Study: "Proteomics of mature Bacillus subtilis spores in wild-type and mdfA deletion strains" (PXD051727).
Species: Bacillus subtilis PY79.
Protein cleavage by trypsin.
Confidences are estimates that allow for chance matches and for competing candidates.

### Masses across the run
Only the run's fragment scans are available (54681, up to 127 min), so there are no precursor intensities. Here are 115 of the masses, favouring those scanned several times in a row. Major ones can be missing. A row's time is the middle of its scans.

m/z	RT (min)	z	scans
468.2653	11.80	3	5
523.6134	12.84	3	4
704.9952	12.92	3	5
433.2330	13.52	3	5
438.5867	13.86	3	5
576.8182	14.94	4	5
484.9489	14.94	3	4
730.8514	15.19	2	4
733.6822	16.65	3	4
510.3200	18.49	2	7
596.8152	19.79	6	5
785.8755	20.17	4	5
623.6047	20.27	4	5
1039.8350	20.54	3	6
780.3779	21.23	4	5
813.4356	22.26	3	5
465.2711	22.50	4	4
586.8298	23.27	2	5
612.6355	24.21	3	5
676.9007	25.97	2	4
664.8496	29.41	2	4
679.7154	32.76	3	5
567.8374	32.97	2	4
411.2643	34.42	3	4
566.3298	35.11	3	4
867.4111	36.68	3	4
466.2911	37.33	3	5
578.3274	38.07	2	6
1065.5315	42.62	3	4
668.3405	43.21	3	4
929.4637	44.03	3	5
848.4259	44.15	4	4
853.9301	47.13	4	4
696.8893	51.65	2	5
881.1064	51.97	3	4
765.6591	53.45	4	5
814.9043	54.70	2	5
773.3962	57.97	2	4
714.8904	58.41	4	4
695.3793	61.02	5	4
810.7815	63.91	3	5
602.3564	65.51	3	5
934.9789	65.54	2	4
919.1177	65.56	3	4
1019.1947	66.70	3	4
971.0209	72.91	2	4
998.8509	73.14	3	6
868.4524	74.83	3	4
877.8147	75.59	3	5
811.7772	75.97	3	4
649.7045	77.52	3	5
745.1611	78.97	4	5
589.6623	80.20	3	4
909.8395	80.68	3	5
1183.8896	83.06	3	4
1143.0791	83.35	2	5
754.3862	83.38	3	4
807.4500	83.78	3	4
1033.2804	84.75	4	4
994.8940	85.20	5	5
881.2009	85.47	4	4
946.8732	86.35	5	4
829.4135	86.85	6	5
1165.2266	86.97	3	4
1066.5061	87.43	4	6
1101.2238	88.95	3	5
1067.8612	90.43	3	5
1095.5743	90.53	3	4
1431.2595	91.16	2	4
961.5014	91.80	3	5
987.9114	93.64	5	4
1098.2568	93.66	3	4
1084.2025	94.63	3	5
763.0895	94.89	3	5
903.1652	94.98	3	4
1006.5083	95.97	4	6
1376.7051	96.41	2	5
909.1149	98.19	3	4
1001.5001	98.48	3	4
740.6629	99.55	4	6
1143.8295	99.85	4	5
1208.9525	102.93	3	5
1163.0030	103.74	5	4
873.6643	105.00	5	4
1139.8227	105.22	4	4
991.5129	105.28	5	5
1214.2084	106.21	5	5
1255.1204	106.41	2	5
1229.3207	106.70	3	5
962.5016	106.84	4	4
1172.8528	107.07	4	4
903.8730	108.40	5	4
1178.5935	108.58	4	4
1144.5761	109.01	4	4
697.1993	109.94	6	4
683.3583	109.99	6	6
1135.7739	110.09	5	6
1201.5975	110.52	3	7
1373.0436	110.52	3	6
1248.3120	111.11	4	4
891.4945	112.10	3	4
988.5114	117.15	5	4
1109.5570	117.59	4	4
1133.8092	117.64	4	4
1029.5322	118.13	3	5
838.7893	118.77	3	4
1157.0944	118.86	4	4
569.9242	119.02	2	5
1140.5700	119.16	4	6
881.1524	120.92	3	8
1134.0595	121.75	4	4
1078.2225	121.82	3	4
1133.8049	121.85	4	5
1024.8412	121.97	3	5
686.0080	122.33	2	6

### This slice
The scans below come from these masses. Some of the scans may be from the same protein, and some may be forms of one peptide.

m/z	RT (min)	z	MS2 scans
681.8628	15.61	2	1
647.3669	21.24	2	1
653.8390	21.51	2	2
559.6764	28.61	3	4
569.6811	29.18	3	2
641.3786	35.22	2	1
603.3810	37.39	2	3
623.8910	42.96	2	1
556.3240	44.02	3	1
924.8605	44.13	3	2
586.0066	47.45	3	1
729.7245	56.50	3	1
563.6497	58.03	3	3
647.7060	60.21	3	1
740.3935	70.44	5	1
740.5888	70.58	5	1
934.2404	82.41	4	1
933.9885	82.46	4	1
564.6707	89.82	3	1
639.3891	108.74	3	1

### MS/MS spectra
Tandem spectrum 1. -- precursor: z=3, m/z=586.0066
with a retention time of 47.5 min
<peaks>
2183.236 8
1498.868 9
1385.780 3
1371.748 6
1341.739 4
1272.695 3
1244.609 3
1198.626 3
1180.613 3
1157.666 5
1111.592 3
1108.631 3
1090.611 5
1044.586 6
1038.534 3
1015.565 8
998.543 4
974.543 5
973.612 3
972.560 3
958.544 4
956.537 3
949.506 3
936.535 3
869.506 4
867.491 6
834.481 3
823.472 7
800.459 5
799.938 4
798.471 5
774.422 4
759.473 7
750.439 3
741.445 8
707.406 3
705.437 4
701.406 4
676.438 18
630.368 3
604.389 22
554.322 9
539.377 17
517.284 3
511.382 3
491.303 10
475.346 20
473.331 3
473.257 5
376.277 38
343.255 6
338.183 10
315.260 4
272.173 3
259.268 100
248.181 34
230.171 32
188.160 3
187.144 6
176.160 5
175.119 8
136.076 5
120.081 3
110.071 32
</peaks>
Assigned peaks:
376.28,y1+ +K(tmt)
491.30,y2+ +N(deam)
604.39,y3+ +I
705.44,y4+ +T
834.48,y5+ +E
343.26,b1+ +(tmt)-I
539.38,b3+ +PV
676.44,b4+ +H
823.47,b5+ +M(ox)
759.47,b5-CH4SO+
315.26,a1+
511.38,a3+
110.07,immonium H
230.17,whole tag
Candidate: (tmt)-IPVHM(ox)VETIN(deam)K(tmt) (99%)
From: RNA polymerase sigma factor SigA (sigA, P06224)

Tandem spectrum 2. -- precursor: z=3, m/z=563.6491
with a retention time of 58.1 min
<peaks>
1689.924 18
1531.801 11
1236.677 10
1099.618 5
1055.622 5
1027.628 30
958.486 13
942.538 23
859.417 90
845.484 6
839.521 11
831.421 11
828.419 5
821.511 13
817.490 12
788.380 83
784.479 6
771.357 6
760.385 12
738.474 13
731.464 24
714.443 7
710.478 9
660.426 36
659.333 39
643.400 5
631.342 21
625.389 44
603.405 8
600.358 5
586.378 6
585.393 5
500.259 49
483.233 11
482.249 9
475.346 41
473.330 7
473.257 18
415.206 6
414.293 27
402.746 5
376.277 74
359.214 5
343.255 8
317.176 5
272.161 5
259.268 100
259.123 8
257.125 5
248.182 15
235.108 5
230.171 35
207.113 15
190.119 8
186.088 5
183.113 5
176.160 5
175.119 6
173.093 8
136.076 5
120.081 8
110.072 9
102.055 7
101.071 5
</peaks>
Assigned peaks:
376.28,y1+ +K(tmt)
475.35,y2+ +V
603.41,y3+ +Q
660.43,y4+ +G
731.46,y5+ +A
359.21,b1+ +(tmt)-E
473.26,b2+ +N
659.33,b3+ +W
788.38,b4+ +E
859.42,b5+ +A
958.49,b6+ +V
585.39,y3-H2O+
586.38,y3-NH3+
643.40,y4-NH3+
714.44,y5-NH3+
771.36,b4-NH3+
631.34,a3+
760.39,a4+
831.42,a5+
186.09,internal-GQ
257.13,internal-AGQ
101.07,immonium Q
102.06,immonium E
230.17,whole tag
Candidate: (tmt)-ENWEAVAGQVK(tmt) (99%)
From: Probable quorum-quenching lactonase YtnP (ytnP, O34760)

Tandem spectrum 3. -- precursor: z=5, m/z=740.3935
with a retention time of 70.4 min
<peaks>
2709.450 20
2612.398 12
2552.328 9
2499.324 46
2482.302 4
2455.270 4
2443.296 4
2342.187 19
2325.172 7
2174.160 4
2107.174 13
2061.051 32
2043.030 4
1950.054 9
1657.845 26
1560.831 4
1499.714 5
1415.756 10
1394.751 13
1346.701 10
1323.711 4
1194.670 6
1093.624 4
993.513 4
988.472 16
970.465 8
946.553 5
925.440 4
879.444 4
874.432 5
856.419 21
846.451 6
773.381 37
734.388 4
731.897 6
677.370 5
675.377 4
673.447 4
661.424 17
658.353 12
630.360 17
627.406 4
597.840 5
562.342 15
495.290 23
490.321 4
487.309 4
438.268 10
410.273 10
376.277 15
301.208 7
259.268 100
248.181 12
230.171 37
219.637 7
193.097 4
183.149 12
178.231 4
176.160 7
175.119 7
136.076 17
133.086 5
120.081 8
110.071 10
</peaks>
Assigned peaks:
175.12,y1+ +R
661.42,y3+ +K(tmt)E
946.55,y6+ +GLD
1093.62,y7+ +F
1194.67,y8+ +T
597.84,y8++
1323.71,y9+ +E
1394.75,y10+ +A
2443.30,y17+
301.21,b1+ +(tmt)-A
438.27,b2+ +H
219.64,b2++
495.29,b3+ +G
658.35,b4+ +Y
773.38,b5+ +D
874.43,b6+ +T
988.47,b7+ +N
2482.30,y18-H2O+
856.42,b6-H2O+
970.47,b7-H2O+
410.27,a2+
630.36,a4+
110.07,immonium H
120.08,immonium F
136.08,immonium Y
230.17,whole tag
Candidate: (tmt)-AHGYDTNPIGGYDK(tmt)ENIAETFGLDK(tmt)ER (90%)
From: Putative NAD(P)H nitroreductase YdgI (ydgI, P96707)

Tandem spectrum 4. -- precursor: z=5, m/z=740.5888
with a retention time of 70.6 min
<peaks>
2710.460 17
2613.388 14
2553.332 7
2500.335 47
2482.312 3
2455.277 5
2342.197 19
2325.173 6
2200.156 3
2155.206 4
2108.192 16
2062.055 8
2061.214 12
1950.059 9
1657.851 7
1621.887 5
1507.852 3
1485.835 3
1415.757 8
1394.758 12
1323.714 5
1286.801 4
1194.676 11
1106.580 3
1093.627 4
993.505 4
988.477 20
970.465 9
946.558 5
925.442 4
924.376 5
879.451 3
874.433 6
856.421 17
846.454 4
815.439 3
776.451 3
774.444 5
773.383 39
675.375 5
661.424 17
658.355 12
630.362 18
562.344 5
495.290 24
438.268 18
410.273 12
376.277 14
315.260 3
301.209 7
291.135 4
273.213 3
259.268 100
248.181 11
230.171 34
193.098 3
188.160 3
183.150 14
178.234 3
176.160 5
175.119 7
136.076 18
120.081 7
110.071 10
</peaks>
Assigned peaks:
175.12,y1+ +R
661.42,y3+ +K(tmt)E
776.45,y4+ +D
946.56,y6+ +GL
1093.63,y7+ +F
1194.68,y8+ +T
1323.71,y9+ +E
1394.76,y10+ +A
1507.85,y11+ +I
1621.89,y12+ +N
2108.19,y14+ +K(tmt)E
2500.34,y18+
2613.39,y19+ +I
2710.46,y20+ +P
301.21,b1+ +(tmt)-A
438.27,b2+ +H
495.29,b3+ +G
658.36,b4+ +Y
773.38,b5+ +D
874.43,b6+ +T
988.48,b7+ +N
2482.31,y18-H2O+
856.42,b6-H2O+
970.47,b7-H2O+
273.21,a1+
410.27,a2+
630.36,a4+
110.07,immonium H
120.08,immonium F
136.08,immonium Y
230.17,whole tag
Candidate: (tmt)-AHGYDTNPIGGYDK(tmt)ENIAETFGLDK(tmt)ER at M+1 (99%)
From: Putative NAD(P)H nitroreductase YdgI (ydgI, P96707)

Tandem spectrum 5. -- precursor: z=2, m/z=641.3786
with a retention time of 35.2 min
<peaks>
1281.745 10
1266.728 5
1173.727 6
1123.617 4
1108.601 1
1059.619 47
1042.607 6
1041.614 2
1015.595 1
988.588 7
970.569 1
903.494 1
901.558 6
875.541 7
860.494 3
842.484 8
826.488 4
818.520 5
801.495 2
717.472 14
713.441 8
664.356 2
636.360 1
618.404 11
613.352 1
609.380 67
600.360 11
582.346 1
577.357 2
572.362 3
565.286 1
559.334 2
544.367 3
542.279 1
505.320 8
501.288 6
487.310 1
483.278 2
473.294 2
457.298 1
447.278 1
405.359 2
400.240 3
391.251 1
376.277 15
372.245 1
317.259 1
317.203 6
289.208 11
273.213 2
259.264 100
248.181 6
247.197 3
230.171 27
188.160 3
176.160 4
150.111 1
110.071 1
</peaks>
Assigned peaks:
376.28,y1+ +K(tmt)
505.32,y2+ +E
618.40,y3+ +L
717.47,y4+ +V
818.52,y5+ +T
483.28,y6++ +M(ox)
317.20,b1+ +(tmt)-S
565.29,b3+ +M(ox)T
664.36,b4+ +V
487.31,y2-H2O+
801.50,y5-NH3+
901.56,y6-CH4SO+
400.24,b2-CH4SO+
501.29,b3-CH4SO+
600.36,b4-CH4SO+
713.44,b5-CH4SO+
842.48,b6-CH4SO+
289.21,a1+
636.36,a4+
609.38,precursor-CH4SO++
1281.75,precursor+
230.17,whole tag
Candidate: (tmt)-SM(ox)TVLEK(tmt) (99%)
From: Signal recognition particle protein (ffh, P37105)

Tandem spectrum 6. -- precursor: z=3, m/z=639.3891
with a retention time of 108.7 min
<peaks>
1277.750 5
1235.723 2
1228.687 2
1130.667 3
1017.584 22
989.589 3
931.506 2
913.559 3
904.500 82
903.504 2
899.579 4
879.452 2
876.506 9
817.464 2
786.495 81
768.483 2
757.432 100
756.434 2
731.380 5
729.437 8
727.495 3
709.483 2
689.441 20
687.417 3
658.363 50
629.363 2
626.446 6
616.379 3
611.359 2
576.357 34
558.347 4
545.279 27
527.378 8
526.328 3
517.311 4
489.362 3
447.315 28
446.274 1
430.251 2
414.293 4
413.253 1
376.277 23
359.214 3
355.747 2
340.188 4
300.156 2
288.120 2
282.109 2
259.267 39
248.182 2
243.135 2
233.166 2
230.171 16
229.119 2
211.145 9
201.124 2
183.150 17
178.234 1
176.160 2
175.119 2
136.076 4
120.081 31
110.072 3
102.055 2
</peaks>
Assigned peaks:
376.28,y1+ +K(tmt)
447.32,y2+ +A
576.36,y3+ +E
689.44,y4+ +L
786.50,y5+ +P
899.58,y6+ +L
359.21,b1+ +(tmt)-E
430.25,b2+ +A
545.28,b3+ +D
658.36,b4+ +L
757.43,b5+ +V
904.50,b6+ +F
1017.58,b7+ +L
1130.67,b8+ +L
558.35,y3-H2O+
768.48,y5-H2O+
729.44,a5+
876.51,a6+
989.59,a7+
183.15,internal-LP-CO
201.12,internal-DL-CO
211.15,internal-LP
229.12,internal-DL
243.14,internal-LE
300.16,internal-ADL
340.19,internal-PLE
102.06,immonium E
120.08,immonium F
230.17,whole tag
Candidate: (tmt)-EADLVFLLPLEAK(tmt) (99%)
From: Protein EcsB (ecsB, P55340)
Apparently also in the isolation window: (tmt)-ALIVTADANEAVALSAR (3+), giving y1+ 175.12, b2+ 414.29, y4+ 446.27, y5+ 517.31, b3+ 527.38, y6+ 616.38, b4+ 626.45, y7+ 687.42, b5+ 727.50, b7+ 913.56

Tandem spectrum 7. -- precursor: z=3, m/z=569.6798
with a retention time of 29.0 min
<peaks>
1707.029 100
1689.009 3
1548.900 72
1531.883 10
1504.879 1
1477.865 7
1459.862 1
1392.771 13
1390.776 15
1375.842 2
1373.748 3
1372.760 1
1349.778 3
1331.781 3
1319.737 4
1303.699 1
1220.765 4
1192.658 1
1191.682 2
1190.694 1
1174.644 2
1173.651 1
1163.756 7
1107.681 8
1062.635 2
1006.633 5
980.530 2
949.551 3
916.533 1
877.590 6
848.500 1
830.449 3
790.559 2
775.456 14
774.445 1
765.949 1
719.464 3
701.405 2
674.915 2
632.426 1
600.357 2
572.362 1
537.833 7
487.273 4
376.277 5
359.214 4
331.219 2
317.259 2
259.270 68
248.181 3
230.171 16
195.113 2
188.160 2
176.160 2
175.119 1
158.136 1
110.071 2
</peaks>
Assigned peaks:
376.28,y1+ +K(tmt)
790.56,y3+ +GK(tmt)
877.59,y4+ +S
1006.63,y5+ +E
1107.68,y6+ +T
1220.77,y7+ +L
674.92,y8++ +Q
359.21,b1+ +(tmt)-E
487.27,b2+ +Q
600.36,b3+ +L
701.41,b4+ +T
830.45,b5+ +E
331.22,a1+
572.36,a3+
1707.03,precursor+
230.17,whole tag
Candidate: (tmt)-EQLTESGK(tmt)K(tmt) (90%)
From: RNA polymerase sigma factor SigA (sigA, P06224)

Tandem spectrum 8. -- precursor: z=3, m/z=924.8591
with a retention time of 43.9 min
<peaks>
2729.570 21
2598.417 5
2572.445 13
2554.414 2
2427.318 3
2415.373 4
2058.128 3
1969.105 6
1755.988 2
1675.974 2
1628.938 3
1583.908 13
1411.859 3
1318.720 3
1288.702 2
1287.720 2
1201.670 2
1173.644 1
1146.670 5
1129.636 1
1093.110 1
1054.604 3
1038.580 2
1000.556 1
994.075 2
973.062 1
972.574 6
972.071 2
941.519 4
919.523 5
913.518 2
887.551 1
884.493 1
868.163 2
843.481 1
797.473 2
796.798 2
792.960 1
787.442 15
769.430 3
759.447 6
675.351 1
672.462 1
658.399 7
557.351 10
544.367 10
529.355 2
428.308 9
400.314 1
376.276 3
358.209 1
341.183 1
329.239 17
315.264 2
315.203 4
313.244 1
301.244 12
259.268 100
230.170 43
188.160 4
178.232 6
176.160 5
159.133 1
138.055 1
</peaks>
Assigned peaks: none
Candidate: not identified

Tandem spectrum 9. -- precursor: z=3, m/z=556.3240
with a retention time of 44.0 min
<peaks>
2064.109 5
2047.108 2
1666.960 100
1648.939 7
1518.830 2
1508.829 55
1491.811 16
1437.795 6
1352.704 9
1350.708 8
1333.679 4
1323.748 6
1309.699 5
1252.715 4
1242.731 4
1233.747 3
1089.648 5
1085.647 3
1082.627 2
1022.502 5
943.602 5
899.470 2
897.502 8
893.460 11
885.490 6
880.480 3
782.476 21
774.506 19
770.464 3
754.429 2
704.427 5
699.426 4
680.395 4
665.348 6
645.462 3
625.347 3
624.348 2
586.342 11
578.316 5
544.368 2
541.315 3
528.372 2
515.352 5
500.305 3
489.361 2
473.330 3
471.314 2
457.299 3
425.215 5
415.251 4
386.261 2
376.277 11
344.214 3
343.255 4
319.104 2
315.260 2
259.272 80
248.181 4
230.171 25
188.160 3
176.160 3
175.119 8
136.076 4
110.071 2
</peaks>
Assigned peaks:
175.12,y1+ +R
645.46,y3+ +IK(tmt)
774.51,y4+ +E
1089.65,y7+ +SLD
1252.72,y8+ +Y
1323.75,y9+ +A
344.21,b1+ +(tmt)-N
415.25,b2+ +A
578.32,b3+ +Y
665.35,b4+ +S
893.46,b6+ +LD
1022.50,b7+ +E
515.35,y2-NH3+
1666.96,precursor+
136.08,immonium Y
230.17,whole tag
Candidate: (tmt)-NAYSLDEIK(tmt)R (99%)
From: Bifunctional homocysteine S-methyltransferase/5,10-methylenetetrahydrofolate reductase (yitJ, O06745)

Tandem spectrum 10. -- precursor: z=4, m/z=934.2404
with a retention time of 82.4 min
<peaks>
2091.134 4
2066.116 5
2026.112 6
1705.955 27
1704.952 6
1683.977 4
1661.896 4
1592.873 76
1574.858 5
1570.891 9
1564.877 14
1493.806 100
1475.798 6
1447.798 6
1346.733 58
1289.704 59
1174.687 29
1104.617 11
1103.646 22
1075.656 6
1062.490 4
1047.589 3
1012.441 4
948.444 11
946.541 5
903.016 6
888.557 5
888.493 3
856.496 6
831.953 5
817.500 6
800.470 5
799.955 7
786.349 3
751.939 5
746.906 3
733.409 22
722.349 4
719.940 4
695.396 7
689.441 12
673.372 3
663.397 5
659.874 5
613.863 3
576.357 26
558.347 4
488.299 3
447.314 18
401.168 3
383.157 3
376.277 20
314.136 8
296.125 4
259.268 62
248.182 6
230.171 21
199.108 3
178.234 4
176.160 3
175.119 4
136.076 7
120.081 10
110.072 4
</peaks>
Assigned peaks:
376.28,y1+ +K(tmt)
447.31,y2+ +A
576.36,y3+ +E
689.44,y4+ +I
817.50,y5+ +Q
946.54,y6+ +E
1047.59,y7+ +T
1104.62,y8+ +G
888.56,b4+
488.30,b5++ +S
1103.65,b6+ +Q
1174.69,b7+ +A
1289.70,b8+ +N(deam)
1346.73,b9+ +G
1493.81,b10+ +F
1592.87,b11+ +V
1705.96,b12+ +I
903.02,b13++ +V
558.35,y3-H2O+
800.47,y5-NH3+
1475.80,b10-H2O+
1574.86,b11-H2O+
1075.66,a6+
1564.88,a11+
199.11,internal-PT
296.13,internal-DPT-H2O
314.14,internal-DPT
401.17,internal-PTDS
120.08,immonium F
136.08,immonium Y
230.17,whole tag
Candidate: (tmt)-K(tmt)ATESQAN(deam)GFVIVFDPTDSYGTEQIEAK(tmt) (98%)
From: Uncharacterized protein YqgB (yqgB, P54485)

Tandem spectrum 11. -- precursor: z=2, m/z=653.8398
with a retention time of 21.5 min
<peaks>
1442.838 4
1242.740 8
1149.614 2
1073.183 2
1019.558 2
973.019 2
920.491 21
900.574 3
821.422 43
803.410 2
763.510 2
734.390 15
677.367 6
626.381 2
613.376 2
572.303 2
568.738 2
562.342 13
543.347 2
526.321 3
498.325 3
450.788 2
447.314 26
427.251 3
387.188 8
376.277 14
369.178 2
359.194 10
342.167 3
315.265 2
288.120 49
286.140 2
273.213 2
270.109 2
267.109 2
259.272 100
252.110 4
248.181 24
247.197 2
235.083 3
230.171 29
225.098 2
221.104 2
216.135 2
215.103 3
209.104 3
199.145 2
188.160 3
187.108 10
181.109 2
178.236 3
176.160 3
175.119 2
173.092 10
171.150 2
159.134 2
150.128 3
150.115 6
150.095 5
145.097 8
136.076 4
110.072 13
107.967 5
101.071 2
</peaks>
Assigned peaks:
376.28,y1+ +K(tmt)
447.31,y2+ +A
562.34,y3+ +D
677.37,y4+ +D
734.39,y5+ +G
821.42,y6+ +S
920.49,y7+ +V
1019.56,y8+ +V
173.09,b2+ +TA
288.12,b3+ +D
387.19,b4+ +V
803.41,y6-H2O+
270.11,b3-H2O+
369.18,b4-H2O+
145.10,a2+
359.19,a4+
171.15,internal-VV-CO
187.11,internal-VS
199.15,internal-VV
215.10,internal-DV
286.14,internal-ADV
230.17,whole tag
Candidate: TADVVSGDDAK(tmt) (99%)
From: Uncharacterized protein YusG (yusG, O32173)

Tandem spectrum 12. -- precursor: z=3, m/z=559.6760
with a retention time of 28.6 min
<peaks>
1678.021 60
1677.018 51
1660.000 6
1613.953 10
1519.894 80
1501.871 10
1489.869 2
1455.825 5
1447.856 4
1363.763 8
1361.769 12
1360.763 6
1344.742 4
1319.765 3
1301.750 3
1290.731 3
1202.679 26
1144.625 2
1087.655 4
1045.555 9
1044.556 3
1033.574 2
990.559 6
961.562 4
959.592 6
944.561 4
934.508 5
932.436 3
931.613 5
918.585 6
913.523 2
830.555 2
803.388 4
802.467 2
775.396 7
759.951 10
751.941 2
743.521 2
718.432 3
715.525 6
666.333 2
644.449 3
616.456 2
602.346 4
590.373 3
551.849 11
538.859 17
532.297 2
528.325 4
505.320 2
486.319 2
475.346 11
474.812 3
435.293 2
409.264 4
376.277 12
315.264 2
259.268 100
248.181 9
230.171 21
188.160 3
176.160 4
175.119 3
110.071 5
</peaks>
Assigned peaks:
376.28,y1+ +K(tmt)
475.35,y2+ +V
590.37,y3+ +D
718.43,y4+ +Q
934.51,y6+ +SE
1033.57,y7+ +V
644.45,b2+ +(tmt)-GK(tmt)
743.52,b3+ +V
830.56,b4+ +S
959.59,b5+ +E
1087.66,b6+ +Q
1202.68,b7+ +D
1301.75,b8+ +V
616.46,a2+
715.53,a3+
1677.02,precursor+
230.17,whole tag
1678.02,precursor+ M+1
Candidate: (tmt)-GK(tmt)VSEQDVK(tmt) (90%)
From: Signal recognition particle protein (ffh, P37105)

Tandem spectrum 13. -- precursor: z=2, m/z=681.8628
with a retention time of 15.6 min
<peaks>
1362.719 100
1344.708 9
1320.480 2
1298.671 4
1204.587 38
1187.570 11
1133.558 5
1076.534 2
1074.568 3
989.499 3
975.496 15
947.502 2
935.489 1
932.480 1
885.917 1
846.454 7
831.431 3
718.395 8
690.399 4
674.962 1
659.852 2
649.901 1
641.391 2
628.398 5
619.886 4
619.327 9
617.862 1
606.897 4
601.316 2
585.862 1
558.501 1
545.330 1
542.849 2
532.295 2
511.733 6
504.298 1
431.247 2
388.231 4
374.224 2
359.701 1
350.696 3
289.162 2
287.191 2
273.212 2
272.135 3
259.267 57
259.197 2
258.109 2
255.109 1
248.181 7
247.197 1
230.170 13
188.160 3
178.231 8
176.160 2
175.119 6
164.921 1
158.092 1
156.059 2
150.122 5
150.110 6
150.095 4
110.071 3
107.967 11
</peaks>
Assigned peaks:
175.12,y1+ +R
289.16,y2+ +N
388.23,y3+ +V
831.43,y7+
932.48,y8+ +T
989.50,y9+ +G
1076.53,y10+ +S
287.19,b1+ +(tmt)-G
374.22,b2+ +S
431.25,b3+ +G
532.30,b4+ +T
619.33,b5+ +S
718.40,b6+ +V
846.45,b7+ +Q
975.50,b8+ +E
1074.57,b9+ +V
158.09,y1-NH3+
272.14,y2-NH3+
601.32,b5-H2O+
259.20,a1+
504.30,a4+
690.40,a6+
947.50,a8+
1362.72,precursor+
230.17,whole tag
Candidate: (tmt)-GSGTSVQEVNR (99%)
From: Signal recognition particle protein (ffh, P37105)

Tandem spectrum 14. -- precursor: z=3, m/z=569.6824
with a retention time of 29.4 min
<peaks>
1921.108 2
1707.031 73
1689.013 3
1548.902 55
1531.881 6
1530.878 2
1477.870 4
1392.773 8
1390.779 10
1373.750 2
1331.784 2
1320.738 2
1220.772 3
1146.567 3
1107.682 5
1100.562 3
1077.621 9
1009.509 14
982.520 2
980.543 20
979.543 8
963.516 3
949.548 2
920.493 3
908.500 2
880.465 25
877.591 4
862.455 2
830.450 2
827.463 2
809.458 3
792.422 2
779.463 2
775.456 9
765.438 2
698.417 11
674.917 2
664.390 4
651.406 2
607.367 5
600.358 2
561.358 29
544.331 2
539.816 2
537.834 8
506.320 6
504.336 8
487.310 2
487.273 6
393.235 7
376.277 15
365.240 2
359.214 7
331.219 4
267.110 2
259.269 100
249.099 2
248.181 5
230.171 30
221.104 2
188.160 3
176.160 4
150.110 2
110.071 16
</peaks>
The same precursor as scan 7 and at about the same time. Recurring here: scan 7's b2+, b3+, b5+, y1+, y4+, y6+, y7+ and y8++.
Assigned peaks:
376.28,y1+ +K(tmt)
877.59,y4+ +SGK(tmt)
1107.68,y6+ +TE
1220.77,y7+ +L
674.92,y8++ +Q
359.21,b1+ +(tmt)-E
487.27,b2+ +Q
600.36,b3+ +L
830.45,b5+ +TE
331.22,a1+
1707.03,precursor+
230.17,whole tag
Candidate: (tmt)-EQLTESGK(tmt)K(tmt) (90%)
From: RNA polymerase sigma factor SigA (sigA, P06224)

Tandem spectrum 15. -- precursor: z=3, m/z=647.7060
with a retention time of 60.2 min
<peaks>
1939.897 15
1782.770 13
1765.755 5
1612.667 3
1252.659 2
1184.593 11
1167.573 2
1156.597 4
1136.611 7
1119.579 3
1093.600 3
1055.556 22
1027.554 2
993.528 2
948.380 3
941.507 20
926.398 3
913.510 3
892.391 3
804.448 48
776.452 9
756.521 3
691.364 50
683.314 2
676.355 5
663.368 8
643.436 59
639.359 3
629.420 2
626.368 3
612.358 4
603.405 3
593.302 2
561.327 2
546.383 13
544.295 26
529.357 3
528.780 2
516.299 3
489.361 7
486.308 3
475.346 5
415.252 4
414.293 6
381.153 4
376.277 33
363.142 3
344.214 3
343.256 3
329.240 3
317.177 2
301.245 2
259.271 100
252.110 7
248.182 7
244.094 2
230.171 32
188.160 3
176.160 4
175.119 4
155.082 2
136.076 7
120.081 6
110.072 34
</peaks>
Assigned peaks:
376.28,y1+ +K(tmt)
489.36,y2+ +I
546.38,y3+ +G
643.44,y4+ +P
756.52,y5+ +I
344.21,b1+ +(tmt)-N
415.25,b2+ +A
544.30,b3+ +E
691.36,b4+ +F
804.45,b5+ +I
941.51,b6+ +H
1055.56,b7+ +N
1184.59,b8+ +E
529.36,y3-NH3+
1167.57,b8-NH3+
516.30,a3+
663.37,a4+
776.45,a5+
913.51,a6+
1027.55,a7+
1156.60,a8+
155.08,internal-PG
244.09,internal-NE
252.11,internal-HN
363.14,internal-HNE-H2O
381.15,internal-HNE
110.07,immonium H
120.08,immonium F
230.17,whole tag
Candidate: (tmt)-NAEFIHNEIPGIK(tmt) at M+1 (99%)
From: Bifunctional homocysteine S-methyltransferase/5,10-methylenetetrahydrofolate reductase (yitJ, O06745)

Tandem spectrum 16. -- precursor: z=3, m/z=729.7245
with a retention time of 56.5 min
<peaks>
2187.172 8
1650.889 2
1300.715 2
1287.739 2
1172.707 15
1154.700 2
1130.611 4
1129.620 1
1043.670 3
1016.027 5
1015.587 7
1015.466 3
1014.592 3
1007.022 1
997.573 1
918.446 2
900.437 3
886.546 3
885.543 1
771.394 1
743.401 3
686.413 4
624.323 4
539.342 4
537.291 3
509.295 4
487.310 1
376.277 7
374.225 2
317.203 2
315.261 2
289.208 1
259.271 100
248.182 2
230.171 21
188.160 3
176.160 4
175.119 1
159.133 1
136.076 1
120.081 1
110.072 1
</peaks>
Assigned peaks:
376.28,y1+ +K(tmt)
539.34,y2+ +Y
686.41,y3+ +F
1043.67,y4+ +K(tmt)
1172.71,y5+ +E
1287.74,y6+ +N(deam)
1650.89,y9+ +SFE
317.20,b1+ +(tmt)-S
374.23,b2+ +G
537.29,b3+ +Y
624.32,b4+ +S
771.39,b5+ +F
900.44,b6+ +E
1015.47,b7+ +N(deam)
1154.70,y5-H2O+
289.21,a1+
509.30,a3+
743.40,a5+
2187.17,precursor+
120.08,immonium F
136.08,immonium Y
230.17,whole tag
Candidate: (tmt)-SGYSFEN(deam)EK(tmt)FYK(tmt) (99%)
From: Uncharacterized protein YusG (yusG, O32173)

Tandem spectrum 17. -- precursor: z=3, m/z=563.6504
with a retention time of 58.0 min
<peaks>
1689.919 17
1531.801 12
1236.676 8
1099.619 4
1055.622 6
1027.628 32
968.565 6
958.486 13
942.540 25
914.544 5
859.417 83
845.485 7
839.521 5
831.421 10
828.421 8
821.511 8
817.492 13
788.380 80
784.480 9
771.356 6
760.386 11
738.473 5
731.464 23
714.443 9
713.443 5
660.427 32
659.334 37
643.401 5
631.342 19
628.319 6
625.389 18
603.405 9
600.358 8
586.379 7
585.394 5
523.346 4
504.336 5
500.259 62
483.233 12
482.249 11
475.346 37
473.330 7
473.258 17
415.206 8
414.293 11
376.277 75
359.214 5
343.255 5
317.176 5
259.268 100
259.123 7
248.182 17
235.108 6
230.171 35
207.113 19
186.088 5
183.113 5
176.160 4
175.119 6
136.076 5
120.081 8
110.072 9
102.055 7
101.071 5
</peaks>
The same precursor as scan 2 and at about the same time. The peaks in common include that scan's b4+, b5+, b6+, y1+, y2+, y3+, y4+ and y5+.
Assigned peaks:
376.28,y1+ +K(tmt)
475.35,y2+ +V
603.41,y3+ +Q
660.43,y4+ +G
731.46,y5+ +A
359.21,b1+ +(tmt)-E
473.26,b2+ +N
659.33,b3+ +W
788.38,b4+ +E
859.42,b5+ +A
958.49,b6+ +V
585.39,y3-H2O+
586.38,y3-NH3+
643.40,y4-NH3+
714.44,y5-NH3+
771.36,b4-NH3+
631.34,a3+
760.39,a4+
831.42,a5+
186.09,internal-GQ
101.07,immonium Q
102.06,immonium E
230.17,whole tag
Candidate: (tmt)-ENWEAVAGQVK(tmt) (99%)
From: Probable quorum-quenching lactonase YtnP (ytnP, O34760)

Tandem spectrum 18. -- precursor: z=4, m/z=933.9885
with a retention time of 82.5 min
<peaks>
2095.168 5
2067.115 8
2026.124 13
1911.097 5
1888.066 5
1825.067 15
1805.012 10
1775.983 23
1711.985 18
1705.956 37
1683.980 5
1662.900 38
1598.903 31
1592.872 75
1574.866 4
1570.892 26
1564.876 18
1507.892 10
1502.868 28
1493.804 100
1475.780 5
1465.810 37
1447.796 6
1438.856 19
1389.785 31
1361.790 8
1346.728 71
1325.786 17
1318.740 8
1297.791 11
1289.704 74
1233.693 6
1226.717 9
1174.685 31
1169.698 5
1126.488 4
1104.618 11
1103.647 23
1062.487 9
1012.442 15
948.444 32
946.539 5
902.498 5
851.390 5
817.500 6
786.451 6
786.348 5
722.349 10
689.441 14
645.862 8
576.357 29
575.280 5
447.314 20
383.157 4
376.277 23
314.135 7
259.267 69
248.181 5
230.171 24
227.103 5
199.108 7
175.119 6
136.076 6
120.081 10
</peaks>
Compared with scan 10, the neutral mass is about 1.01 Da lighter. The peaks in common include that scan's b7+, y1+, y2+, y3+, y4+, y5+, y6+ and y8+.
Assigned peaks:
376.28,y1+ +K(tmt)
447.31,y2+ +A
576.36,y3+ +E
689.44,y4+ +I
817.50,y5+ +Q
946.54,y6+ +E
1104.62,y8+ +GT
1103.65,b6+
1174.69,b7+ +A
1574.87,b11-NH3+
120.08,immonium F
136.08,immonium Y
230.17,whole tag
Candidate: (tmt)-K(tmt)ATESQANGFVIVFDPTDSYGTEQIEAK(tmt) (90%)
From: Uncharacterized protein YqgB (yqgB, P54485)

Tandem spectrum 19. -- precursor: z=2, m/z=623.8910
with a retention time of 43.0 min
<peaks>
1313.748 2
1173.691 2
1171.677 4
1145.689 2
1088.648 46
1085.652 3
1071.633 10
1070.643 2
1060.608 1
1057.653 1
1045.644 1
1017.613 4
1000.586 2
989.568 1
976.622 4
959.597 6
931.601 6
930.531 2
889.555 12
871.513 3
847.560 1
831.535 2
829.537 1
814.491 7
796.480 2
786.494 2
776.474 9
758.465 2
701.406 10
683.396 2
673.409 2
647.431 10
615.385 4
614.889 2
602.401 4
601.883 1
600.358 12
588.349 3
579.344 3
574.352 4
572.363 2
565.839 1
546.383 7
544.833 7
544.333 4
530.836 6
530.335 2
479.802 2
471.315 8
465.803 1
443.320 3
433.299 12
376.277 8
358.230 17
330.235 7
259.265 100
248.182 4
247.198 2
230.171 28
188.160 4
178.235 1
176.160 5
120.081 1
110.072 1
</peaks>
Assigned peaks:
376.28,y1+ +K(tmt)
433.30,y2+ +G
546.38,y3+ +L
647.43,y4+ +T
776.47,y5+ +E
889.56,y6+ +L
358.23,b1+ +(tmt)-Q
471.32,b2+ +L
600.36,b3+ +E
701.41,b4+ +T
814.49,b5+ +L
871.51,b6+ +G
758.47,y5-H2O+
683.40,b4-H2O+
796.48,b5-H2O+
330.24,a1+
443.32,a2+
572.36,a3+
673.41,a4+
786.49,a5+
614.89,precursor-H2O++
615.39,precursor-NH3++
230.17,whole tag
Candidate: (tmt)-QLETLGK(tmt) (99%)
From: Signal recognition particle protein (ffh, P37105)

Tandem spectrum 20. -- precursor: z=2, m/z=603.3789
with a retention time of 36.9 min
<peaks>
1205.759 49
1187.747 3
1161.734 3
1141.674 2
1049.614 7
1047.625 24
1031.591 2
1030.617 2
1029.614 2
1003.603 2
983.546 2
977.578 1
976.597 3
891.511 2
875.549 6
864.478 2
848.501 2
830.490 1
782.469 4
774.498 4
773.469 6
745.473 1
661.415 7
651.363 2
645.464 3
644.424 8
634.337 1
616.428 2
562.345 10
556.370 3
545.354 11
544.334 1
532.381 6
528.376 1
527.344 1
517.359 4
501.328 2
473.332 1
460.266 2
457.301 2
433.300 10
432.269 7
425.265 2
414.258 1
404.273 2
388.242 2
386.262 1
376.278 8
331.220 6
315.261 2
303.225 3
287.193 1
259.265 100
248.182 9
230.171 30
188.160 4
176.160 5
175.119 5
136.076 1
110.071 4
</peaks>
Assigned peaks:
376.28,y1+ +K(tmt)
433.30,y2+ +G
562.35,y3+ +E
661.42,y4+ +V
774.50,y5+ +L
875.55,y6+ +T
331.22,b1+ +(tmt)-T
432.27,b2+ +T
545.35,b3+ +L
644.42,b4+ +V
773.47,b5+ +E
830.49,b6+ +G
544.33,y3-H2O+
414.26,b2-H2O+
527.34,b3-H2O+
303.23,a1+
404.27,a2+
517.36,a3+
616.43,a4+
745.47,a5+
1205.76,precursor+
230.17,whole tag
Candidate: (tmt)-TTLVEGK(tmt) (99%)
From: HTH-type transcriptional repressor YtrA (ytrA, O34712)

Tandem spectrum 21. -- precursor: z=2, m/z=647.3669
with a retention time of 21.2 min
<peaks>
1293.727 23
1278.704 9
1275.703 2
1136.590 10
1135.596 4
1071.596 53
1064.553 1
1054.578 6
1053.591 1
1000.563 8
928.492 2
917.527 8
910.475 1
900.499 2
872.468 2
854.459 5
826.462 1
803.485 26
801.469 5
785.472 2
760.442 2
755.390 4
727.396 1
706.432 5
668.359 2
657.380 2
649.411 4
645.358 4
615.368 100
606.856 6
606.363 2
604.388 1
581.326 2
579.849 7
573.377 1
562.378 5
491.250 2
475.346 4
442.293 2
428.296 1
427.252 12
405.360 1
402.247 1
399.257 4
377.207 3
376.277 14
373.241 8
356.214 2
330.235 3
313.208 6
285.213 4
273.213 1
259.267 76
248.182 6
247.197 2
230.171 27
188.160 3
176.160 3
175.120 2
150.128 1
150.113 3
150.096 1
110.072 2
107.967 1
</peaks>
Assigned peaks:
376.28,y1+ +K(tmt)
475.35,y2+ +V
803.49,y5+ +QEA
402.25,y5++
917.53,y6+ +N
377.21,b1+ +(tmt)-M(ox)
491.25,b2+ +N
785.47,y5-H2O+
900.50,y6-NH3+
427.25,b2-CH4SO+
755.39,b5-CH4SO+
854.46,b6-CH4SO+
615.37,precursor-CH4SO++
1293.73,precursor+
230.17,whole tag
Candidate: (tmt)-M(ox)NQEAVK(tmt) (90%)
From: Bifunctional homocysteine S-methyltransferase/5,10-methylenetetrahydrofolate reductase (yitJ, O06745)

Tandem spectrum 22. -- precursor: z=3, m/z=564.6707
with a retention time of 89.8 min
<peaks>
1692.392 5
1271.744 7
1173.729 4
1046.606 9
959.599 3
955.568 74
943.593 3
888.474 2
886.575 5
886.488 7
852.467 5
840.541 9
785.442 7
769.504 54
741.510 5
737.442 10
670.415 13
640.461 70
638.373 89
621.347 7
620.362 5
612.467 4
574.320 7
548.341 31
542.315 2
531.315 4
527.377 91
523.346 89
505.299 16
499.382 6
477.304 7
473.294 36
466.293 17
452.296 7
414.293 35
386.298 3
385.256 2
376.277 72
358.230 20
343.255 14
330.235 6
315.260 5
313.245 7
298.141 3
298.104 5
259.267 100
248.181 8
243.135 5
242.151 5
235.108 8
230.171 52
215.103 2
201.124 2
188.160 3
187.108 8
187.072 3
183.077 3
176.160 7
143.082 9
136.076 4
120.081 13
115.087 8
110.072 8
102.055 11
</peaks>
Assigned peaks:
376.28,y1+ +K(tmt)
523.35,y2+ +F
638.37,y3+ +N(deam)
737.44,y4+ +V
852.47,y5+ +D
343.26,b1+ +(tmt)-L
414.29,b2+ +A
527.38,b3+ +L
640.46,b4+ +L
769.50,b5+ +E
840.54,b6+ +A
955.57,b7+ +D
620.36,y3-H2O+
621.35,y3-NH3+
574.32,y8-H2O++
315.26,a1+
386.30,a2+
499.38,a3+
612.47,a4+
741.51,a5+
187.07,internal-AD
187.11,internal-DV-CO
215.10,internal-DV
243.14,internal-LE
102.06,immonium E
120.08,immonium F
230.17,whole tag
Candidate: (tmt)-LALLEADVN(deam)FK(tmt) (99%)
From: Signal recognition particle protein (ffh, P37105)

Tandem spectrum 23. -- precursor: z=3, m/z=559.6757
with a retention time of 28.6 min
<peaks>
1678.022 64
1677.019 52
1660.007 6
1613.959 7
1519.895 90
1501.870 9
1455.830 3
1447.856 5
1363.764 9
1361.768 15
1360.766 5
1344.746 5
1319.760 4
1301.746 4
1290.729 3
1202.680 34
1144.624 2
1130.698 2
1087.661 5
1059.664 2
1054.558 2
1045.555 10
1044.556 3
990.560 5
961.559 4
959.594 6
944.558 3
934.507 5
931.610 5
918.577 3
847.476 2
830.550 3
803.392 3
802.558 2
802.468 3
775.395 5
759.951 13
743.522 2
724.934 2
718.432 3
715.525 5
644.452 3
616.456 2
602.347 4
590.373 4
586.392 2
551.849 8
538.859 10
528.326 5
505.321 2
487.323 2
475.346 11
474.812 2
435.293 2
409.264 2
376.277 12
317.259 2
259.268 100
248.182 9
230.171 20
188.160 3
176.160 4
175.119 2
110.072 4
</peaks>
Same precursor as scan 12 and at about the same time. Shared peaks include that scan's b6+, b7+, b8+, y1+, y2+, y3+, y4+ and y6+.
Assigned peaks:
376.28,y1+ +K(tmt)
475.35,y2+ +V
590.37,y3+ +D
718.43,y4+ +Q
847.48,y5+ +E
934.51,y6+ +S
644.45,b2+ +(tmt)-GK(tmt)
743.52,b3+ +V
830.55,b4+ +S
959.59,b5+ +E
1087.66,b6+ +Q
1202.68,b7+ +D
1301.75,b8+ +V
616.46,a2+
715.53,a3+
802.56,a4+
1059.66,a6+
1677.02,precursor+
230.17,whole tag
1678.02,precursor+ M+1
Candidate: (tmt)-GK(tmt)VSEQDVK(tmt) (99%)
From: Signal recognition particle protein (ffh, P37105)

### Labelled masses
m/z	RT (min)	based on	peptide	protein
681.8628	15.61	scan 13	(tmt)-GSGTSVQEVNR	ffh
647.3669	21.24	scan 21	(tmt)-M(ox)NQEAVK(tmt)	yitJ
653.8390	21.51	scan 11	TADVVSGDDAK(tmt)	yusG
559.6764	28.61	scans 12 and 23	(tmt)-GK(tmt)VSEQDVK(tmt)	ffh
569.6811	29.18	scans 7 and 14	(tmt)-EQLTESGK(tmt)K(tmt)	sigA
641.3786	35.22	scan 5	(tmt)-SM(ox)TVLEK(tmt)	ffh
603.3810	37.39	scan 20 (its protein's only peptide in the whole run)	(tmt)-TTLVEGK(tmt)	ytrA (rests on one peptide)
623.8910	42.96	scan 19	(tmt)-QLETLGK(tmt)	ffh
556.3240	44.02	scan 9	(tmt)-NAYSLDEIK(tmt)R	yitJ
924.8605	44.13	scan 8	unknown	-
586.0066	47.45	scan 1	(tmt)-IPVHM(ox)VETIN(deam)K(tmt)	sigA
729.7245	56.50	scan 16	(tmt)-SGYSFEN(deam)EK(tmt)FYK(tmt)	yusG
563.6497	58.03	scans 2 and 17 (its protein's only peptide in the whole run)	(tmt)-ENWEAVAGQVK(tmt)	ytnP (rests on one peptide)
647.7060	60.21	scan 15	(tmt)-NAEFIHNEIPGIK(tmt) at M+1	yitJ
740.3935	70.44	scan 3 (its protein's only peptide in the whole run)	(tmt)-AHGYDTNPIGGYDK(tmt)ENIAETFGLDK(tmt)ER	ydgI (rests on one peptide)
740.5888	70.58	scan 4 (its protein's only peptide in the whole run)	(tmt)-AHGYDTNPIGGYDK(tmt)ENIAETFGLDK(tmt)ER at M+1	ydgI (rests on one peptide)
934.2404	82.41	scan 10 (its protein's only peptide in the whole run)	(tmt)-K(tmt)ATESQAN(deam)GFVIVFDPTDSYGTEQIEAK(tmt)	yqgB (rests on one peptide)
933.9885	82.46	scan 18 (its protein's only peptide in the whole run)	(tmt)-K(tmt)ATESQANGFVIVFDPTDSYGTEQIEAK(tmt)	yqgB (rests on one peptide)
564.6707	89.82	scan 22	(tmt)-LALLEADVN(deam)FK(tmt)	ffh
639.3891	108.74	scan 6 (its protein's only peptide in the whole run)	(tmt)-EADLVFLLPLEAK(tmt)	ecsB (rests on one peptide)

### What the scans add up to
- Scans 1, 7 and 14: 2 peptides of RNA polymerase sigma factor SigA (sigA, P06224). These scans cover residues 18-26 and 211-221 of its 371 residues.
- Scans 5, 12, 13, 19, 22 and 23: 5 peptides of Signal recognition particle protein (ffh, P37105). These scans cover residues 21-29, 37-47, 148-154, 382-388 and 405-415 of its 446 residues.
- Scans 9, 15 and 21: 3 peptides of Bifunctional homocysteine S-methyltransferase/5,10-methylenetetrahydrofolate reductase (yitJ, O06745). These scans cover residues 81-87, 111-120 and 527-539 of its 612 residues.
- Scans 11 and 16: 2 peptides of Uncharacterized protein YusG (yusG, O32173). These scans cover residues 45-67 of its 78 residues.